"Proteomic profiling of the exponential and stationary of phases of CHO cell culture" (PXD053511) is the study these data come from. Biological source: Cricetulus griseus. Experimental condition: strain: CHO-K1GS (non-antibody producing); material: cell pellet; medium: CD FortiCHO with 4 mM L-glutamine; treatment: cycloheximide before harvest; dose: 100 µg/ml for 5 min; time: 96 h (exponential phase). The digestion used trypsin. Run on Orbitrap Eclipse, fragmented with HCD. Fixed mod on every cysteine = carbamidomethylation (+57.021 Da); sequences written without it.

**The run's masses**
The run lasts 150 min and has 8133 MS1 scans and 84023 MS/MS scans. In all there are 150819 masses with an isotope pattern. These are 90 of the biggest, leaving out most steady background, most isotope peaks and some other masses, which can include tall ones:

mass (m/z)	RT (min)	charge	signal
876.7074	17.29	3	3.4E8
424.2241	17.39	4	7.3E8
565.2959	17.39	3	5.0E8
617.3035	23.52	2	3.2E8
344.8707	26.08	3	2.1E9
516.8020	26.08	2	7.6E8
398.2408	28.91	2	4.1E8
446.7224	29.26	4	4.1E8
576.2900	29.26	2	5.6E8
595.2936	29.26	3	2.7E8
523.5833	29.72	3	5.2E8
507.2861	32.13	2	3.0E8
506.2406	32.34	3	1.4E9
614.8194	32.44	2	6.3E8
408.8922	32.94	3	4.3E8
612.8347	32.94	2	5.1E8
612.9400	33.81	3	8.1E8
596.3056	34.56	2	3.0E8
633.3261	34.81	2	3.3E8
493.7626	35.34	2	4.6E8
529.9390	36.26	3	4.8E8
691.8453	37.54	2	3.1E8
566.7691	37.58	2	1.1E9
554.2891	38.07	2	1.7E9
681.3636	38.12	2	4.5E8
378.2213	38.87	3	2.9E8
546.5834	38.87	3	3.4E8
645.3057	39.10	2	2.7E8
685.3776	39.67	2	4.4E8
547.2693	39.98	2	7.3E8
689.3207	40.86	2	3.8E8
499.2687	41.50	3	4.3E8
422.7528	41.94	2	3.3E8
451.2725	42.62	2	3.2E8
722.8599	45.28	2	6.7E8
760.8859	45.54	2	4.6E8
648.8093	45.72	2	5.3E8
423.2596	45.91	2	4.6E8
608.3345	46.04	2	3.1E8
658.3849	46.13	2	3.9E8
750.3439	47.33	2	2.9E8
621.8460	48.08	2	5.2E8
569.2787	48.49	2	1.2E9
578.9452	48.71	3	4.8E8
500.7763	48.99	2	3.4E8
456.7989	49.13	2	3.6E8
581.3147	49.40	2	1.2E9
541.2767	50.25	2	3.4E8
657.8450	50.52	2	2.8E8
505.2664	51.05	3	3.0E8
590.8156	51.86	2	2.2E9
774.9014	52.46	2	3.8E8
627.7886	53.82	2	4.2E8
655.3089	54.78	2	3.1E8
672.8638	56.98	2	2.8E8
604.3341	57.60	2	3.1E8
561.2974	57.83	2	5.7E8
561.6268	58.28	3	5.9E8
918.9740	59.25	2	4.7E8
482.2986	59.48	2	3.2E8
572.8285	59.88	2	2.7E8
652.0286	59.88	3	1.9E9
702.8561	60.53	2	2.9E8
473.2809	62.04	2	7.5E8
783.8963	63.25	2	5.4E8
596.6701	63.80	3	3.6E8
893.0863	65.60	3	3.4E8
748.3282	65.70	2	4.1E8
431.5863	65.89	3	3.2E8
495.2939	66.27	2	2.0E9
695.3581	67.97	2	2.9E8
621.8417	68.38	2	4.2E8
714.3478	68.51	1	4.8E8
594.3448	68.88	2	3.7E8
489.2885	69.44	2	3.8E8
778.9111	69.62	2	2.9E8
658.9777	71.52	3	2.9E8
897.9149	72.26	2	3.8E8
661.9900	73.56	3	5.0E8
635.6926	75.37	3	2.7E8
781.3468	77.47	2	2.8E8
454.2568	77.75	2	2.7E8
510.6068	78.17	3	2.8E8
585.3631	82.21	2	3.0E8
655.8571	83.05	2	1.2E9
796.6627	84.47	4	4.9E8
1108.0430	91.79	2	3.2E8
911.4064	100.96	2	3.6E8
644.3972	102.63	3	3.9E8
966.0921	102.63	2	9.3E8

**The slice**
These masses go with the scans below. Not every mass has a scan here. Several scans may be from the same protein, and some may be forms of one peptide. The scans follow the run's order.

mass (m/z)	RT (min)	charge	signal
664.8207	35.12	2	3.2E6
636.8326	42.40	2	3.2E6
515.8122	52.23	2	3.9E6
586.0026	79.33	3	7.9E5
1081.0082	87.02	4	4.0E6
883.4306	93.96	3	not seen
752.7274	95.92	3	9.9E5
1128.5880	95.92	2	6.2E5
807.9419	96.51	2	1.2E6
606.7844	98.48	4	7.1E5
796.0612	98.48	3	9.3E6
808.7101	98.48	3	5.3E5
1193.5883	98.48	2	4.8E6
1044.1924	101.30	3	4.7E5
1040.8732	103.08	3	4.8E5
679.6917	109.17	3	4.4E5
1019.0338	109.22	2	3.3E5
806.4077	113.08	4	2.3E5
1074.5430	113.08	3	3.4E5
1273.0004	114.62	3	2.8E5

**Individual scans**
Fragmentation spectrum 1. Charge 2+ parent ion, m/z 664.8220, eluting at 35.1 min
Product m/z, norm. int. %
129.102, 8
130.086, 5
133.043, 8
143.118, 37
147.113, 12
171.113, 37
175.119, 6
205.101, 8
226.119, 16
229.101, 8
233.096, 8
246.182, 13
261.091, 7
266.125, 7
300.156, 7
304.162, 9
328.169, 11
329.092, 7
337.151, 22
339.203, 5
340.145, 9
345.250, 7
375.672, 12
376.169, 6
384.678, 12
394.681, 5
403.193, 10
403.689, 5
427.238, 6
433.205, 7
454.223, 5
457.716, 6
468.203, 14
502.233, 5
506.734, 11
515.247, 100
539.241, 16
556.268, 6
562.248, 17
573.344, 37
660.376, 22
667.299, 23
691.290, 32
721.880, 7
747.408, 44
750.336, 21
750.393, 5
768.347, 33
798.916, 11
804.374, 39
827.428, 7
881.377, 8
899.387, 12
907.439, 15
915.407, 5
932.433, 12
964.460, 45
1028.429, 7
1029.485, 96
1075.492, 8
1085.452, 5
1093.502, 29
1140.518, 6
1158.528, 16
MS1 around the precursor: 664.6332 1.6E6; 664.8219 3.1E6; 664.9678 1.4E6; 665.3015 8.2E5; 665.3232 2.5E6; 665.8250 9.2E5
Labelled peaks: 175.119 (y1), 304.162 (y2), 433.205 (y3), 562.248 (y4), 691.290 (y5), 804.374 (y6), 932.433 (y7), 1029.485 (y8), 515.247 (y8^2), 1158.528 (y9), 171.113 (b2), 300.156 (b3), 915.407 (y7-NH3), 457.716 (y7-H2O^2), 506.734 (y8-NH3^2), 1140.518 (y9-H2O), 143.118 (a2), 226.119 (int(PQ)), 339.203 (int(PQL))
Plausible peptides:
* AVEPQLEEEER 99%
Protein: Phospholipid transfer protein (Pltp, G3H8V4)
Likely co-fragmented peptide: AMHQAQTMEGCSSPMVVK, 3+, precursor 664.63. Ions: 147.113 (y1), 246.182 (y2), 340.145 (b3), 345.250 (y3), 468.203 (b4), 539.241 (b5), 573.344 (y5), 660.376 (y6), 667.299 (b6), 747.408 (y7), 768.347 (b7), 899.387 (b8), 907.439 (y8), 964.460 (y9), 1028.429 (b9), 1085.452 (b10), 1093.502 (y10)

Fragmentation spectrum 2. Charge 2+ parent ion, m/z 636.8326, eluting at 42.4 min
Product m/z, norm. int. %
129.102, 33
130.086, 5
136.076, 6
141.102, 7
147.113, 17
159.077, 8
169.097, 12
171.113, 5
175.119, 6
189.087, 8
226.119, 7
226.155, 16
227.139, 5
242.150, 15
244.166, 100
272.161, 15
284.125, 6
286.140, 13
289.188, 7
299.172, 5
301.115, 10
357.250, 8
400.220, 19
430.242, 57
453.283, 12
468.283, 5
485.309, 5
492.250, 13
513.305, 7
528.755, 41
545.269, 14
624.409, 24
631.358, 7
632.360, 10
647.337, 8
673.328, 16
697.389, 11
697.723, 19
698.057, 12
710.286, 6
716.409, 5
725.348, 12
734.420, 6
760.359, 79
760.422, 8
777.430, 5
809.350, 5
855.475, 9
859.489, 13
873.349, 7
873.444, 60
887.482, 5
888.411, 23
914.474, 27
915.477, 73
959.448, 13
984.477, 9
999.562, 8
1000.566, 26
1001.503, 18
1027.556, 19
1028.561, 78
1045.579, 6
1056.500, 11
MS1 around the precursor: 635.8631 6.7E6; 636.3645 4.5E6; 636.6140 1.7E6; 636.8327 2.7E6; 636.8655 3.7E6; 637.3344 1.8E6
Labelled peaks: 175.119 (y1), 430.242 (y4), 545.269 (y5), 673.328 (y6), 760.359 (y7), 873.444 (y8), 1001.503 (y9), 159.077 (b2), 272.161 (b3), 400.220 (b4), 513.305 (b5), 984.477 (y9-NH3), 492.250 (y9-H2O^2), 244.166 (a3), 485.309 (a5), 299.172 (int(GLQ))
Plausible peptides:
* TGLQLSQDPTGR 99%
Protein: Phospholipid transfer protein (Pltp, G3H8V4)
Likely co-fragmented peptide: RIPYTPGEIPK, 2+, precursor 635.86. Ions: 147.113 (y1), 357.250 (y3), 631.358 (b5), 914.474 (b8), 1027.556 (b9)

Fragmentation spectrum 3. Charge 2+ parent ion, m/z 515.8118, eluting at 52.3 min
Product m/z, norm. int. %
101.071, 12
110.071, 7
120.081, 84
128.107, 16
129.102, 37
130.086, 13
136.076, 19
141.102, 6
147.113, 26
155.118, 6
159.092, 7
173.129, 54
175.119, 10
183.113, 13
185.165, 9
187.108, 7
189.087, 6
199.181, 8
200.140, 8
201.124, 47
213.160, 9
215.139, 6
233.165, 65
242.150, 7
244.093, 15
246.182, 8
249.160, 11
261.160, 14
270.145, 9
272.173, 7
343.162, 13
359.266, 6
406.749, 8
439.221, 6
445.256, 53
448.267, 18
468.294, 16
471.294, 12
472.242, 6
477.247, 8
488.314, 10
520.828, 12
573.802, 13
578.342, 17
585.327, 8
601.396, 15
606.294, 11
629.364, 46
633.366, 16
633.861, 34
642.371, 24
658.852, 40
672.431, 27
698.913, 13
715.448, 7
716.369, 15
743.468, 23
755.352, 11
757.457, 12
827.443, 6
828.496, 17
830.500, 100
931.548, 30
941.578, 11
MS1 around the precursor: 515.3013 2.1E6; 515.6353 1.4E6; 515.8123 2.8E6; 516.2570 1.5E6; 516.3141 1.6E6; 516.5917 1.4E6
Labelled peaks: 147.113 (y1), 246.182 (y2), 359.266 (y3), 488.314 (y4), 601.396 (y5), 672.431 (y6), 743.468 (y7), 830.500 (y8), 931.548 (y9), 201.124 (b2), 129.102 (y1-H2O), 130.086 (y1-NH3), 406.749 (y8-H2O^2), 183.113 (b2-H2O), 270.145 (b3-H2O), 173.129 (a2)
Plausible peptides:
* VTSAALELVK 99%
Protein: Phospholipid transfer protein (Pltp, G3H8V4)

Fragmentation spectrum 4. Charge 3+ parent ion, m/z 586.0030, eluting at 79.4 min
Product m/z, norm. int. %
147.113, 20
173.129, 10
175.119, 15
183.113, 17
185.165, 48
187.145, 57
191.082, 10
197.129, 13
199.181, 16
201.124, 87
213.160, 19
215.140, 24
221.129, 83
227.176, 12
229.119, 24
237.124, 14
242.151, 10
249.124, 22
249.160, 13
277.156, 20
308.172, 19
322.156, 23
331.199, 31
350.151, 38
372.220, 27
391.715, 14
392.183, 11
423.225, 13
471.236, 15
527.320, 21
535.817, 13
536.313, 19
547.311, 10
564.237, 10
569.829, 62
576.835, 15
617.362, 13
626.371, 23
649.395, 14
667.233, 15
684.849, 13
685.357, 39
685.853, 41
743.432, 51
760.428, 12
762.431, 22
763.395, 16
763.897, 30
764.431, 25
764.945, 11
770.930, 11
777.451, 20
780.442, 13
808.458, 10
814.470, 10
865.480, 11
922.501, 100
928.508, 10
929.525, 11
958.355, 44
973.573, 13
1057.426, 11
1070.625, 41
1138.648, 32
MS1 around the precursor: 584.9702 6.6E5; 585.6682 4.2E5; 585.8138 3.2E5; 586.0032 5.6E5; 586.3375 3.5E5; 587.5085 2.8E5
Labelled peaks: 147.113 (y1), 331.199 (y3), 527.320 (y5), 928.508 (y9), 1138.648 (y11), 569.829 (y11^2), 626.371 (y12^2), 229.119 (b2), 392.183 (b3), 617.362 (y12-H2O^2), 201.124 (a2)
Plausible peptides:
* DLYLIPLSAKDPVPSK 95%
Protein: Death-inducer obliterator 1 (Dido1, A0A9J7G446)
Likely co-fragmented peptide: TLVAHYPPVQILFEK, 3+, precursor 585.67. Ions: 215.140 (b2), 423.225 (y3), 536.313 (y4), 649.395 (y5), 777.451 (y6), 973.573 (y8), 1070.625 (y9)

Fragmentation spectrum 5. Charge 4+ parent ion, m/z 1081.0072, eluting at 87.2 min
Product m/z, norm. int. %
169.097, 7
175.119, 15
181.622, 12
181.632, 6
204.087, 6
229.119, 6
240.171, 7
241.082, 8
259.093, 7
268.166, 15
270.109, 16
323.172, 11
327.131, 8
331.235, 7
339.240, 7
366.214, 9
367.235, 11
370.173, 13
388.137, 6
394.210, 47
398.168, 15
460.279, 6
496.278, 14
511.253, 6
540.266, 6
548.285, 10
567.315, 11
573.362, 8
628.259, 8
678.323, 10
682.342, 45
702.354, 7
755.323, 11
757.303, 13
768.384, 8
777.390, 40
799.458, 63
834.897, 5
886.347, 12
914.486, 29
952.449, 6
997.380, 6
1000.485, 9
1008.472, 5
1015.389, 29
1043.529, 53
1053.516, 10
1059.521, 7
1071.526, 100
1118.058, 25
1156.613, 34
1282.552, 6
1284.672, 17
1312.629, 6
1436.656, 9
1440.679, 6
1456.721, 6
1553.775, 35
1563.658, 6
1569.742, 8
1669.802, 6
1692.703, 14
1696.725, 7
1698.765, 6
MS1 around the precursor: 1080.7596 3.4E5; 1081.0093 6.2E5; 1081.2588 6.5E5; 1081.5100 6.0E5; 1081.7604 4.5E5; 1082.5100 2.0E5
Labelled peaks: no assignments
Plausible peptides: unidentified

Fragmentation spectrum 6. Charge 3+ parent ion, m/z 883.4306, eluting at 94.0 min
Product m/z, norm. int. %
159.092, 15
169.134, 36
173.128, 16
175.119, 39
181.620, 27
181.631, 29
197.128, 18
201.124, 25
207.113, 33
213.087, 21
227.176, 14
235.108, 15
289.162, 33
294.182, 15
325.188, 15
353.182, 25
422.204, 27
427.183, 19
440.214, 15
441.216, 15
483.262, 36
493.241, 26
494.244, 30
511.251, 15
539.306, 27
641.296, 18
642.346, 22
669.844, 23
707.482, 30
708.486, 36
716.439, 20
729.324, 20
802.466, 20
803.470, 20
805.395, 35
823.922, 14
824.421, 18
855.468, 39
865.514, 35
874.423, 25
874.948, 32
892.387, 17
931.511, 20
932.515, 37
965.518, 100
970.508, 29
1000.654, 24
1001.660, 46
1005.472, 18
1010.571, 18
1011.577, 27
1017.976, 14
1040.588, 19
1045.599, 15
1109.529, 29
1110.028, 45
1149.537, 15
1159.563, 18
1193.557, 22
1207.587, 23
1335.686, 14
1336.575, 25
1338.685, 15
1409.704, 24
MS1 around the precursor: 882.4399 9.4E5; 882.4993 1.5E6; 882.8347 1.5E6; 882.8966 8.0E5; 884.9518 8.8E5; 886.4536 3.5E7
Labelled peaks: 175.119 (y1), 289.162 (y3), 539.306 (y5), 965.518 (y9), 483.262 (y9^2), 1409.704 (y13), 1109.529 (y20^2), 1207.587 (y22^2), 805.395 (y22^3), 235.108 (b2), 207.113 (a2), 1110.028 (y20^2+i)
Plausible peptides:
* AYPVSGCLDYLSEDLPDTIHIGGR 90%
Protein: Death-inducer obliterator 1 (Dido1, A0A9J7G446)
Likely co-fragmented peptide: KLAPLLAPPVPDVDSSLESPTGSLLK, 3+, precursor 882.17. Ions: 707.482 (b7), 802.466 (y8), 931.511 (y9), 1000.654 (b10)

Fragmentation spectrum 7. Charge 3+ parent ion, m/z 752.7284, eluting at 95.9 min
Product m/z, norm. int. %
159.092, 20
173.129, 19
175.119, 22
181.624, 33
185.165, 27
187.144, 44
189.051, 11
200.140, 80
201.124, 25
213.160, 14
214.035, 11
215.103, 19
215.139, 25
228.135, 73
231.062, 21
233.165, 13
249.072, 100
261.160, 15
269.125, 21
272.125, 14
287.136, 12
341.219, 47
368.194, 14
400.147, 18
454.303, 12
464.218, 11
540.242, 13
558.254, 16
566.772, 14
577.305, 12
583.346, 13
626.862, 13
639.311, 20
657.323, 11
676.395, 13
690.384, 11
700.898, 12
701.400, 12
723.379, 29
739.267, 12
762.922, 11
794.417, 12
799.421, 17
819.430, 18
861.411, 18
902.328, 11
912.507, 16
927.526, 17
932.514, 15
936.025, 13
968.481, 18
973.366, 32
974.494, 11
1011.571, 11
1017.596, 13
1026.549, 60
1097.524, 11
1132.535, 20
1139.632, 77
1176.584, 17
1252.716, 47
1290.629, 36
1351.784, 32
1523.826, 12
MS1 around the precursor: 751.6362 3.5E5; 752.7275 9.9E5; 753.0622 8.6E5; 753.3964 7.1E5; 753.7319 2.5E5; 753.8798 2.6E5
Labelled peaks: 249.072 (y2), 228.135 (b2), 341.219 (b3), 454.303 (b4), 583.346 (b5), 1026.549 (b9), 1139.632 (b10), 1252.716 (b11), 626.862 (b11^2), 1351.784 (b12), 676.395 (b12^2), 1523.826 (b14), 231.062 (y2-H2O), 200.140 (a2), 173.129 (int(TV-CO)), 185.165 (int(LV-CO)), 201.124 (int(TV)), 213.160 (int(LV)), 215.103 (int(DV)), 269.125 (int(GQT-H2O)), 272.125 (int(VGD)), 287.136 (int(GQT))
Plausible peptides:
* NIILEEGKEILVGDVGQTVDD 99%
Protein: Cofilin 1, non-muscle (Cfl1, G3IDM2)

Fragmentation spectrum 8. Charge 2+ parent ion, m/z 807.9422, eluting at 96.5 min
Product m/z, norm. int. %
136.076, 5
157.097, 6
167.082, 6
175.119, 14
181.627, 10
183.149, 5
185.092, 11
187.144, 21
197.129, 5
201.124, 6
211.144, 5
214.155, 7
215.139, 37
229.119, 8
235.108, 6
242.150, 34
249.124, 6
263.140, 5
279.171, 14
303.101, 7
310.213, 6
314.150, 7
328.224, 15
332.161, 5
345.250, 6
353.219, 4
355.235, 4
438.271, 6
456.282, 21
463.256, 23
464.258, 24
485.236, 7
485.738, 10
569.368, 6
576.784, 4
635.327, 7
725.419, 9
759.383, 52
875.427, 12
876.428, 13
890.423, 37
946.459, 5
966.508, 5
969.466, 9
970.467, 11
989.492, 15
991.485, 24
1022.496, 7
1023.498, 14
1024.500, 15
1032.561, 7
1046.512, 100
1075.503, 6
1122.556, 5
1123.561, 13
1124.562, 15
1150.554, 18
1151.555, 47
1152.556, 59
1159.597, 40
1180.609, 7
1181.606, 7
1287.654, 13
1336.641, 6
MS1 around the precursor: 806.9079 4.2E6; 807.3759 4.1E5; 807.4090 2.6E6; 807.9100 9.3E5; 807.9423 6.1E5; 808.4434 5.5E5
Labelled peaks: 175.119 (y1), 759.383 (y6), 890.423 (y7), 989.492 (y8), 1046.512 (y9), 1159.597 (y10), 1287.654 (y11), 215.139 (b2), 328.224 (b3), 456.282 (b4), 569.368 (b5), 635.327 (y11-H2O^2), 197.129 (b2-H2O), 310.213 (b3-H2O), 438.271 (b4-H2O), 187.144 (a2), 157.097 (int(GV)), 214.155 (int(LQ-CO)), 242.150 (int(LQ)), 355.235 (int(LLQ))
Plausible peptides:
* TLLQIGVMPMLNER 99%
Protein: Phospholipid transfer protein (Pltp, G3H8V4)

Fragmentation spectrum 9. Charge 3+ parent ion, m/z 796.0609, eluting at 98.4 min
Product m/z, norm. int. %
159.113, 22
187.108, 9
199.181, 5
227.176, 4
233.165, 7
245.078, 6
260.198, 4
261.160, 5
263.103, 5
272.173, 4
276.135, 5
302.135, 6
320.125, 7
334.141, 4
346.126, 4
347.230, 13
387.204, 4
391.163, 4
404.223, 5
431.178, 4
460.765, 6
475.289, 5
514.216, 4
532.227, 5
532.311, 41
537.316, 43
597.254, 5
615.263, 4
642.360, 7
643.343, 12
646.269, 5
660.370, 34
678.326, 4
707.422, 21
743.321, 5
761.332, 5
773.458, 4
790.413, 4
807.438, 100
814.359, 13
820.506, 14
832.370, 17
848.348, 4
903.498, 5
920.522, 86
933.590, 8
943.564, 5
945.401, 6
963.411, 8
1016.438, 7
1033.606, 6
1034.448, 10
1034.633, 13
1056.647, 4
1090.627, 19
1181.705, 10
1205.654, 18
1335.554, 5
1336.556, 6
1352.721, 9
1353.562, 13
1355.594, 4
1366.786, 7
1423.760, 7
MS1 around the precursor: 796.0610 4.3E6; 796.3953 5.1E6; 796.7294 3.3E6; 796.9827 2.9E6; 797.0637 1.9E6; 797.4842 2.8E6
Labelled peaks: 260.198 (y2), 347.230 (y3), 475.289 (y4), 532.311 (y5), 660.370 (y6), 807.438 (y7), 404.223 (y7^2), 920.522 (y8), 460.765 (y8^2), 1033.606 (y9), 1090.627 (y10), 1205.654 (y11), 1352.721 (y12), 1423.760 (y13), 187.108 (b2), 302.135 (b3), 431.178 (b4), 532.227 (b5), 761.332 (b7), 832.370 (b8), 963.411 (b9), 1034.448 (b10), 1353.562 (b13), 642.360 (y6-H2O), 643.343 (y6-NH3), 790.413 (y7-NH3), 903.498 (y8-NH3), 514.216 (b5-H2O), 615.263 (b6-H2O), 743.321 (b7-H2O), 814.359 (b8-H2O), 945.401 (b9-H2O), 1016.438 (b10-H2O), 1335.554 (b13-H2O), 159.113 (a2), 233.165 (int(IF-CO)), 245.078 (int(DE)), 261.160 (int(IF)), 263.103 (int(FD)), 276.135 (int(FQ)), 320.125 (int(FDG)), 334.141 (int(AFD)), 346.126 (int(DET)), 391.163 (int(AFDG)), 1336.556 (b13-H2O+i)
Plausible peptides:
* SVDETTQAMAFDGIIFQGQSLK 99%
Protein: Splicing factor U2AF subunit (U2af2, A0A8C2QCT9)
Likely co-fragmented peptide: LLGQFTLIGIPPAPR, 2+, precursor 796.98. Ions: 227.176 (b2), 272.173 (y2), 537.316 (y5), 707.422 (y7), 773.458 (b7), 820.506 (y8), 933.590 (y9), 943.564 (b9), 1034.633 (y10), 1056.647 (b10), 1181.705 (y11), 1366.786 (y13)

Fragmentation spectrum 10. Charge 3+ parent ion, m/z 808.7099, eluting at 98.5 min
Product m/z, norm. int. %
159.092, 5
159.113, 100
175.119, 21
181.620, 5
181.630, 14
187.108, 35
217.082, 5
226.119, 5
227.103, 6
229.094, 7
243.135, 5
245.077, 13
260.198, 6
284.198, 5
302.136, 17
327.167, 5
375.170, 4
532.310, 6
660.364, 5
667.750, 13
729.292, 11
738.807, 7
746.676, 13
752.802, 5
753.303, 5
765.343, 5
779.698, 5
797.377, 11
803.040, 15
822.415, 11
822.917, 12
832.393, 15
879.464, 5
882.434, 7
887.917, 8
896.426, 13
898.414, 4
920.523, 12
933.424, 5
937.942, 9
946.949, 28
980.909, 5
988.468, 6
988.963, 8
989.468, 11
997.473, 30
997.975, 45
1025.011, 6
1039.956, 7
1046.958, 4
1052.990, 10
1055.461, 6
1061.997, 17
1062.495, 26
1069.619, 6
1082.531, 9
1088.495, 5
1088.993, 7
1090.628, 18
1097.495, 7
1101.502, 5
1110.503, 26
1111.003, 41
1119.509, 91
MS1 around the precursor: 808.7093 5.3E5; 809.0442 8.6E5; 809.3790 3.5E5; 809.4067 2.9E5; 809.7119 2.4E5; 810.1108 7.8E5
Compared with scan 9, this peptide measures about 37.95 Da heavier. The peaks in common include that scan's b2, b3, y2, y5, y6, y8 and y10.
Labelled peaks: 260.198 (y2), 532.310 (y5), 660.364 (y6), 920.523 (y8), 1090.628 (y10), 832.393 (y15^2), 896.426 (y16^2), 946.949 (y17^2), 997.473 (y18^2), 1061.997 (y19^2), 1119.509 (y20^2), 746.676 (y20^3), 779.698 (y21^3), 187.108 (b2), 302.136 (b3), 887.917 (y16-NH3^2), 937.942 (y17-H2O^2), 988.468 (y18-H2O^2), 988.963 (y18-NH3^2), 1052.990 (y19-H2O^2), 1110.503 (y20-H2O^2), 1111.003 (y20-NH3^2), 159.113 (a2), 803.040 (precursor-NH3^3), 217.082 (int(DE-CO)), 245.077 (int(DE)), 284.198 (int(GII)), 989.468 (y18-NH3^2+i), 997.975 (y18^2+i), 1062.495 (y19^2+i)
Plausible peptides:
* SVDETTQAMAFDGIIFQGQSLK with a calcium ion in place of two protons (+37.947 Da) (unlocalised) 90%
Protein: Splicing factor U2AF subunit (U2af2, A0A8C2QCT9)

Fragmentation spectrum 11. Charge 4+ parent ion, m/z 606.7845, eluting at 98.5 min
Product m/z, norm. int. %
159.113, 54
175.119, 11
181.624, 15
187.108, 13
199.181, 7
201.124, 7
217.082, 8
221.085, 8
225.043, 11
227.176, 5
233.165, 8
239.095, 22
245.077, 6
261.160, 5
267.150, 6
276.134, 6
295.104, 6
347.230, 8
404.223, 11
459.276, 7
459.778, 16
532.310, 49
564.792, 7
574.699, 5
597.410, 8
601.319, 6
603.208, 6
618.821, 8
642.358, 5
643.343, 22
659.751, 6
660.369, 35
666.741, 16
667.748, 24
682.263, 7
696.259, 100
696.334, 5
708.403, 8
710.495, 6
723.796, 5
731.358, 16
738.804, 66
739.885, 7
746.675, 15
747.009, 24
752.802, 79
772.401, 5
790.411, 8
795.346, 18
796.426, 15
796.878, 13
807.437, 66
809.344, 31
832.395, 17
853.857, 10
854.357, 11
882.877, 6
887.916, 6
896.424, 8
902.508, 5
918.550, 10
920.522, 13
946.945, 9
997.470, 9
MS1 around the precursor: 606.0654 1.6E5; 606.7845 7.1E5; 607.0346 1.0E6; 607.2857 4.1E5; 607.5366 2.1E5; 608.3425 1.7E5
The same neutral mass as scan 10, in a different charge state and at about the same time. The peaks in common include scan 10's b2, y5, y6, y8, y15^2, y16^2, y17^2 and y18^2.
Labelled peaks: 347.230 (y3), 532.310 (y5), 660.369 (y6), 807.437 (y7), 404.223 (y7^2), 920.522 (y8), 731.358 (y13^2), 796.878 (y14^2), 832.395 (y15^2), 896.424 (y16^2), 946.945 (y17^2), 997.470 (y18^2), 187.108 (b2), 642.358 (y6-H2O), 643.343 (y6-NH3), 790.411 (y7-NH3), 902.508 (y8-H2O), 887.916 (y16-NH3^2), 159.113 (a2)
Plausible peptides:
* SVDETTQAMAFDGIIFQGQSLK plus a calcium ion in place of two protons (+37.947 Da), site not determined 90%
Protein: Splicing factor U2AF subunit (U2af2, A0A8C2QCT9)

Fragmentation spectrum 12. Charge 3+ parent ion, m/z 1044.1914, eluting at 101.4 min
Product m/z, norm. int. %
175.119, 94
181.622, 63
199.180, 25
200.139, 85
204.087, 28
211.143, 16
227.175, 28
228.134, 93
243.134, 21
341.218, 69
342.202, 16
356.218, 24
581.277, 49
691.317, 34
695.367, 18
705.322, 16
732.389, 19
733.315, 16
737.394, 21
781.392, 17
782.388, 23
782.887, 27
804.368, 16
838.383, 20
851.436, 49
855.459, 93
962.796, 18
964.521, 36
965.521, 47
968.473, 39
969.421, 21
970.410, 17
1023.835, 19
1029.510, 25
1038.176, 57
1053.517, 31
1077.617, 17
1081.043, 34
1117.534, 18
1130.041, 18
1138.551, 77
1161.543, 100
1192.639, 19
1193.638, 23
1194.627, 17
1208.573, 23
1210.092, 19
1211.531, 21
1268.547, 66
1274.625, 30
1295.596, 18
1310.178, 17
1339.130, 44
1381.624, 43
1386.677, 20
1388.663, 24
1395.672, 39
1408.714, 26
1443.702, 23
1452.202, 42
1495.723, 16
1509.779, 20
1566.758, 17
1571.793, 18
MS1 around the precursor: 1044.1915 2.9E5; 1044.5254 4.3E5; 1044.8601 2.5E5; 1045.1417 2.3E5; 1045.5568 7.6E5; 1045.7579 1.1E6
Labelled peaks: 855.459 (y7), 1117.534 (y20^2), 1210.092 (y22^2), 1339.130 (y24^2), 1395.672 (y25^2), 1452.202 (y26^2), 968.473 (y26^3), 228.134 (b2), 341.218 (b3), 781.392 (b14^2), 1081.043 (b20^2), 1138.551 (b21^2), 1386.677 (y25-H2O^2), 1443.702 (y26-NH3^2), 695.367 (b6-NH3), 1130.041 (b21-NH3^2), 200.139 (a2), 1038.176 (precursor-H2O^3), 356.218 (int(ILE))
Plausible peptides:
* NIILEEGKEILVGDVGQTVDDPYTTFVK with a calcium ion in place of two protons (+37.947 Da) (unlocalised) 40%
* something unlisted 60%
Protein: Cofilin 1, non-muscle (Cfl1, G3IDM2), if the peptide is right

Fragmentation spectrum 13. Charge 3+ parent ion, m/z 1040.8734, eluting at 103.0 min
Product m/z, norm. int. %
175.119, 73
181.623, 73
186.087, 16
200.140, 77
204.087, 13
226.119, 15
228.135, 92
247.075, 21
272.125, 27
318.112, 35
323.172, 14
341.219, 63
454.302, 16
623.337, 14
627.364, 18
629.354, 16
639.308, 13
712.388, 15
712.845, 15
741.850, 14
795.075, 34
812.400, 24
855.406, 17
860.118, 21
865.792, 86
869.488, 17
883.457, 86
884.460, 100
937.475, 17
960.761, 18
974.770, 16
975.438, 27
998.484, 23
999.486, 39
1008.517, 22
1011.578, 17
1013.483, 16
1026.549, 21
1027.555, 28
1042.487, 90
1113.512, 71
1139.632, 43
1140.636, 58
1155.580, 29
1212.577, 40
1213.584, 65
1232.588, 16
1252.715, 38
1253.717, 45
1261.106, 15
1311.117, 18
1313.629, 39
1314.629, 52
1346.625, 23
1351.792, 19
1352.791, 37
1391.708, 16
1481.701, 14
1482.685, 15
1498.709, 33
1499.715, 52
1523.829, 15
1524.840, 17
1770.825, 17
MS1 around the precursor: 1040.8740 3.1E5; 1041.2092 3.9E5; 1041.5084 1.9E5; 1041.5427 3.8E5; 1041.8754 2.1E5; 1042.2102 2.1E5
Labelled peaks: 623.337 (y5), 883.457 (y7), 998.484 (y8), 1113.512 (y9), 1212.577 (y10), 1313.629 (y11), 1498.709 (y13), 228.135 (b2), 341.219 (b3), 454.302 (b4), 712.388 (b6), 1026.549 (b9), 1139.632 (b10), 1252.715 (b11), 1351.792 (b12), 1523.829 (b14), 200.140 (a2), 272.125 (int(VGD)), 1140.636 (b10+i), 1253.717 (b11+i), 1314.629 (y11+i), 1499.715 (y13+i), 1524.840 (b14+i)
Plausible peptides:
* NIILEEGKEILVGDVGQTVDDPYT(+27.99)TFVK 45%
* NIILEEGKEILVGDVGQTVDDPYTT(+27.99)FVK 45%
Protein: Cofilin 1, non-muscle (Cfl1, G3IDM2)

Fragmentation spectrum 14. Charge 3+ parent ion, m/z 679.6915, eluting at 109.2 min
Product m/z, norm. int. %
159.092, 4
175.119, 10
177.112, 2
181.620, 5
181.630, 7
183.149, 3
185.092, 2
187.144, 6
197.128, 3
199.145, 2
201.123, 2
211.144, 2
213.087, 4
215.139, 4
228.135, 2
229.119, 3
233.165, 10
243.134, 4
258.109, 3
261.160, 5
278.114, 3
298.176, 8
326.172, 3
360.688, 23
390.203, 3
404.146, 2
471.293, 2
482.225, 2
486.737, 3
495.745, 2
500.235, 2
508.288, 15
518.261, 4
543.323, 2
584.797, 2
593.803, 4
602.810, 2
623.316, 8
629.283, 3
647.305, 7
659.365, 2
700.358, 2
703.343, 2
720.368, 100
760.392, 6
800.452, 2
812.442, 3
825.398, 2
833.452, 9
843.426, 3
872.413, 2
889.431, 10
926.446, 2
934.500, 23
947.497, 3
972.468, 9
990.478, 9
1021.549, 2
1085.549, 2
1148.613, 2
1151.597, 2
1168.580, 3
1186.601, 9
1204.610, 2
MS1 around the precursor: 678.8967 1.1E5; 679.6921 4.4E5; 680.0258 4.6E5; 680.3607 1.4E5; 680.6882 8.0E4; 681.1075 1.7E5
Labelled peaks: 175.119 (y1), 508.288 (y4), 623.316 (y5), 720.368 (y6), 360.688 (y6^2), 833.452 (y7), 934.500 (y8), 261.160 (b2), 390.203 (b3), 518.261 (b4), 647.305 (b5), 760.392 (b6), 889.431 (b7), 990.478 (b8), 1204.610 (b10), 703.343 (y6-NH3), 972.468 (b8-H2O), 1085.549 (b9-H2O), 1186.601 (b10-H2O), 233.165 (a2), 183.149 (int(IP-CO)), 185.092 (int(PD-CO)), 187.144 (int(TI-CO)), 197.128 (int(TI-H2O)), 201.123 (int(DL-CO)), 211.144 (int(IP)), 213.087 (int(PD)), 215.139 (int(TI)), 229.119 (int(DL)), 243.134 (int(LE)), 258.109 (int(EQ)), 326.172 (int(IPD)), 500.235 (int(LEQE))
Plausible peptides:
* FLEQELETITIPDLYGR 99%
Protein: Phospholipid transfer protein (Pltp, G3H8V4)

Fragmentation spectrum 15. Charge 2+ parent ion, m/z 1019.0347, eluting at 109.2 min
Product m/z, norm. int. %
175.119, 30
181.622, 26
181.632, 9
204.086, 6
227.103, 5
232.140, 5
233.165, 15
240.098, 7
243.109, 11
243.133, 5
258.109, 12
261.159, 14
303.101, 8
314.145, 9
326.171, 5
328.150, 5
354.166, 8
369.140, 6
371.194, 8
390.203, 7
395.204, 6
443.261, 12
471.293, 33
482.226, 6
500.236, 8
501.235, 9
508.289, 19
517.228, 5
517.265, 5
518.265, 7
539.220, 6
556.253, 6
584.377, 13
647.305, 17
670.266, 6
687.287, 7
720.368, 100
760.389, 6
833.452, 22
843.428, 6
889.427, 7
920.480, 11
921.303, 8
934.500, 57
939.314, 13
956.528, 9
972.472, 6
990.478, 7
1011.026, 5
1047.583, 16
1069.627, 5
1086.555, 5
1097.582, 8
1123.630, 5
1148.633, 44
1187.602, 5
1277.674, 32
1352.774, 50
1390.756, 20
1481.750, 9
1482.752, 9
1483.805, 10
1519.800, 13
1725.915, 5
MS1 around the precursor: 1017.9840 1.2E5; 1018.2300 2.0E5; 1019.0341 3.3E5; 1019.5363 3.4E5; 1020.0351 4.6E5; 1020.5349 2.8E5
The same neutral mass as scan 14, in a different charge state and at about the same time. The peaks in common include scan 14's b6, b7, b8, y1, y4, y6, y7 and y8.
Labelled peaks: 175.119 (y1), 232.140 (y2), 395.204 (y3), 508.289 (y4), 720.368 (y6), 833.452 (y7), 934.500 (y8), 1047.583 (y9), 1148.633 (y10), 1277.674 (y11), 1390.756 (y12), 1519.800 (y13), 261.159 (b2), 390.203 (b3), 518.265 (b4), 647.305 (b5), 760.389 (b6), 889.427 (b7), 990.478 (b8), 501.235 (b4-NH3), 972.472 (b8-H2O), 233.165 (a2), 240.098 (int(EQ-H2O)), 243.133 (int(LE)), 258.109 (int(EQ)), 326.171 (int(IPD)), 371.194 (int(LEQ)), 500.236 (int(LEQE))
Plausible peptides:
* FLEQELETITIPDLYGR 99%
Protein: Phospholipid transfer protein (Pltp, G3H8V4)
Likely co-fragmented peptide: NQANQMPSVLWWLPVQK, 2+, precursor 1020.03. Ions: 243.109 (b2), 314.145 (b3), 471.293 (y4), 584.377 (y5), 687.287 (b6), 1069.627 (y8), 1352.774 (y11), 1483.805 (y12), 1725.915 (y14)

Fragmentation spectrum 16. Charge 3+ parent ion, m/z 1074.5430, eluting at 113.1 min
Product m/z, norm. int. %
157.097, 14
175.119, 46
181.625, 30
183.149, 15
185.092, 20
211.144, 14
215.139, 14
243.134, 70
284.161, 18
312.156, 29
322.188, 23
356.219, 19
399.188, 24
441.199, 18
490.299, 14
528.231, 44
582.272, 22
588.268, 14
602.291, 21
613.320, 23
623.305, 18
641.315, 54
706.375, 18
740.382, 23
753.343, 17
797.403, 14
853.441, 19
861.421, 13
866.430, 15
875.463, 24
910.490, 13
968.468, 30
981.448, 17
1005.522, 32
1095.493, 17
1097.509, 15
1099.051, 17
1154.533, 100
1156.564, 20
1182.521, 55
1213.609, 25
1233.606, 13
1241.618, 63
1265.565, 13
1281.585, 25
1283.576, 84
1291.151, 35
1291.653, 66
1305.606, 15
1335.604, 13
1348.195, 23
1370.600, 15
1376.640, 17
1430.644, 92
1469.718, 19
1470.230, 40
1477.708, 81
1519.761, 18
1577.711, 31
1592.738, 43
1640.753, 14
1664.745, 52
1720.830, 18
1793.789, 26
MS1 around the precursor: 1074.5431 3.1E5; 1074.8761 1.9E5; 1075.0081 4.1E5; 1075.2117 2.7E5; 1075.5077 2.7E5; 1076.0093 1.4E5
Labelled peaks: 175.119 (y1), 322.188 (y2), 582.272 (y4), 981.448 (y8), 1095.493 (y9), 1182.521 (y10), 1281.585 (y11), 1477.708 (y13), 1592.738 (y14), 1720.830 (y15), 1099.051 (y19^2), 1156.564 (y20^2), 1241.618 (y22^2), 1291.151 (y23^2), 1469.718 (y26^2), 185.092 (b2), 284.161 (b3), 399.188 (b4), 528.231 (b5), 641.315 (b6), 740.382 (b7), 797.403 (b8), 910.490 (b9), 623.305 (b6-H2O), 157.097 (a2), 613.320 (a6), 312.156 (int(PVD)), 441.199 (int(PVDE)), 1291.653 (y23^2+i), 1470.230 (y26^2+i)
Plausible peptides:
* SPVDELVGIDYSLLKDPVVSNGNLDMEFR 99%
Protein: Phospholipid transfer protein (Pltp, G3H8V4)
Likely co-fragmented peptide: IEIESFFEGEDFSETLTR, 2+, precursor 1075.01. Ions: 243.134 (b2), 356.219 (b3), 490.299 (y4), 706.375 (y6), 853.441 (y7), 866.430 (b7), 968.468 (y8), 1097.509 (y9), 1154.533 (y10), 1283.576 (y11), 1430.644 (y12), 1577.711 (y13), 1664.745 (y14), 1793.789 (y15)

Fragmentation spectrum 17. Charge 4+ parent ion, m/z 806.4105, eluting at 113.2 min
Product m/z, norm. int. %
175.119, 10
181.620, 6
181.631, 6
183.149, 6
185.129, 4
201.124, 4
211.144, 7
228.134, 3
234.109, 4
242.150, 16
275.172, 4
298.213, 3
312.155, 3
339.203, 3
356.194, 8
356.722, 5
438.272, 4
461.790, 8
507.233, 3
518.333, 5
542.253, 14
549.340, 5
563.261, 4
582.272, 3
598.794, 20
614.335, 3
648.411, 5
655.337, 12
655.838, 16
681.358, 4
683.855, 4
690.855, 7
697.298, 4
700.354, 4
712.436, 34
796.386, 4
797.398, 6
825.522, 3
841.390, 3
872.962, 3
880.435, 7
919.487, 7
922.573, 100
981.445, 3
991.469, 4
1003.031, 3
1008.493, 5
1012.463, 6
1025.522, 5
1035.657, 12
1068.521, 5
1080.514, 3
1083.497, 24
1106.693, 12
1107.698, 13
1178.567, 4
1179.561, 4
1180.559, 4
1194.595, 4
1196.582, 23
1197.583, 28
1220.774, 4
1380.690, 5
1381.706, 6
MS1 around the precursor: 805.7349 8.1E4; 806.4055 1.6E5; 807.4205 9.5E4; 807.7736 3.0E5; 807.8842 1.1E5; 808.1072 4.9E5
Labelled peaks: 175.119 (y1), 582.272 (y4), 697.298 (y5), 981.445 (y8), 797.398 (b8), 1025.522 (b10), 872.962 (b16^2)
Plausible peptides:
* SPVDELVGIDYSLLKDPVVSNGNLDMEFR as its M+1 isotope 85%
* something unlisted 15%
Protein: Phospholipid transfer protein (Pltp, G3H8V4)

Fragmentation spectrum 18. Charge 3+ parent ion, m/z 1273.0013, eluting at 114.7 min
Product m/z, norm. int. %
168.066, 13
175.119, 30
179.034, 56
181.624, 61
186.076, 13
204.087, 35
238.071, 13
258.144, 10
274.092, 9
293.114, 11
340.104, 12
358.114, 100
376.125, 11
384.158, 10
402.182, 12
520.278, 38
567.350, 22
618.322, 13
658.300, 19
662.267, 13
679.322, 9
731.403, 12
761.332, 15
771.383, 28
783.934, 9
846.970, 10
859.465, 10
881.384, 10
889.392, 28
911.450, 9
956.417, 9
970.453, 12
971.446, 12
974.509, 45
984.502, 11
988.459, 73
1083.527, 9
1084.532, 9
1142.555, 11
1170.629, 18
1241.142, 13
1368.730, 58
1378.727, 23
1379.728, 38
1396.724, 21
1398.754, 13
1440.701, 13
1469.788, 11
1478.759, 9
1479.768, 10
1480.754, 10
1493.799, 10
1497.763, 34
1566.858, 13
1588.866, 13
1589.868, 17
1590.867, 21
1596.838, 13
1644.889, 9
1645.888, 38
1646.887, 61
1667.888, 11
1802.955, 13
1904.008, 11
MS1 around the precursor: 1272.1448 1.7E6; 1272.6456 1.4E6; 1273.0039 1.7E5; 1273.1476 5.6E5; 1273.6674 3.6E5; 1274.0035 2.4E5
Labelled peaks: 175.119 (y1), 679.322 (y6), 974.509 (y9), 1170.629 (y11), 1368.730 (y13), 1497.763 (y14), 1596.838 (y15), 1667.888 (y16), 402.182 (b4), 658.300 (b7), 771.383 (b8), 1479.768 (y14-H2O), 1480.754 (y14-NH3), 567.350 (int(PATALL))
Plausible peptides:
* AMQAAGQIPATALLPTMTPDGLAVT(+27.99)PTPVPVVGSQMTR 30%
* AMQAAGQIPATALLPTMTPDGLAVTPT(+27.99)PVPVVGSQMTR 10%
* something unlisted 60%
Protein: Splicing factor U2AF subunit (U2af2, A0A8C2QCT9), if the peptide is right

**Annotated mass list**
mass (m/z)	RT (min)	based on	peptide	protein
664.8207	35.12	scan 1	AVEPQLEEEER	Pltp
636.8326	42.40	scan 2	TGLQLSQDPTGR	Pltp
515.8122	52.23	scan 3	VTSAALELVK	Pltp
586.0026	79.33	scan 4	DLYLIPLSAKDPVPSK	Dido1
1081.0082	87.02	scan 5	not assigned	-
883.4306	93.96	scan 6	AYPVSGCLDYLSEDLPDTIHIGGR	Dido1
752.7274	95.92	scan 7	NIILEEGKEILVGDVGQTVDD	Cfl1
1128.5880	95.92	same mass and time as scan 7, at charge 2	NIILEEGKEILVGDVGQTVDD	Cfl1
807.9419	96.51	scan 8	TLLQIGVMPMLNER	Pltp
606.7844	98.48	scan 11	SVDETTQAMAFDGIIFQGQSLK with a calcium ion in place of two protons (+37.947 Da) (unlocalised)	U2af2
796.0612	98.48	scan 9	SVDETTQAMAFDGIIFQGQSLK	U2af2
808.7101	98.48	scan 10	SVDETTQAMAFDGIIFQGQSLK, carrying a calcium ion in place of two protons (+37.947 Da) at an undetermined site	U2af2
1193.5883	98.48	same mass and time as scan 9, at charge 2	SVDETTQAMAFDGIIFQGQSLK	U2af2
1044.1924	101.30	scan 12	NIILEEGKEILVGDVGQTVDDPYTTFVK + a calcium ion in place of two protons (+37.947 Da) (site open) (only a guess)	Cfl1, if the peptide is right
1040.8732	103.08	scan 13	NIILEEGKEILVGDVGQTVDDPYT(+27.99)TFVK (site uncertain)	Cfl1
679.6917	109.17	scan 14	FLEQELETITIPDLYGR	Pltp
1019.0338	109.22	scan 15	FLEQELETITIPDLYGR	Pltp
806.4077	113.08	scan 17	SPVDELVGIDYSLLKDPVVSNGNLDMEFR as its M+1 isotope	Pltp
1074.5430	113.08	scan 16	SPVDELVGIDYSLLKDPVVSNGNLDMEFR	Pltp
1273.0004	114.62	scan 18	AMQAAGQIPATALLPTMTPDGLAVT(+27.99)PTPVPVVGSQMTR (only a guess)	U2af2, if the peptide is right

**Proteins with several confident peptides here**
- Scans 1, 2, 3, 8, 14, 15, 16 and 17: 6 peptides of Phospholipid transfer protein (Pltp, G3H8V4). These scans cover residues 26-35, 41-57, 127-138, 207-235, 252-262 and 416-429 of its 493 residues.
- Scans 4 and 6: 2 peptides of Death-inducer obliterator 1 (Dido1, A0A9J7G446). These scans cover residues 1112-1135 and 1197-1212 of its 2302 residues.
- Scans 7 and 13: 2 peptides of Cofilin 1, non-muscle (Cfl1, G3IDM2). These scans cover residues 46-73 of its 166 residues. Scan 12 may belong here too.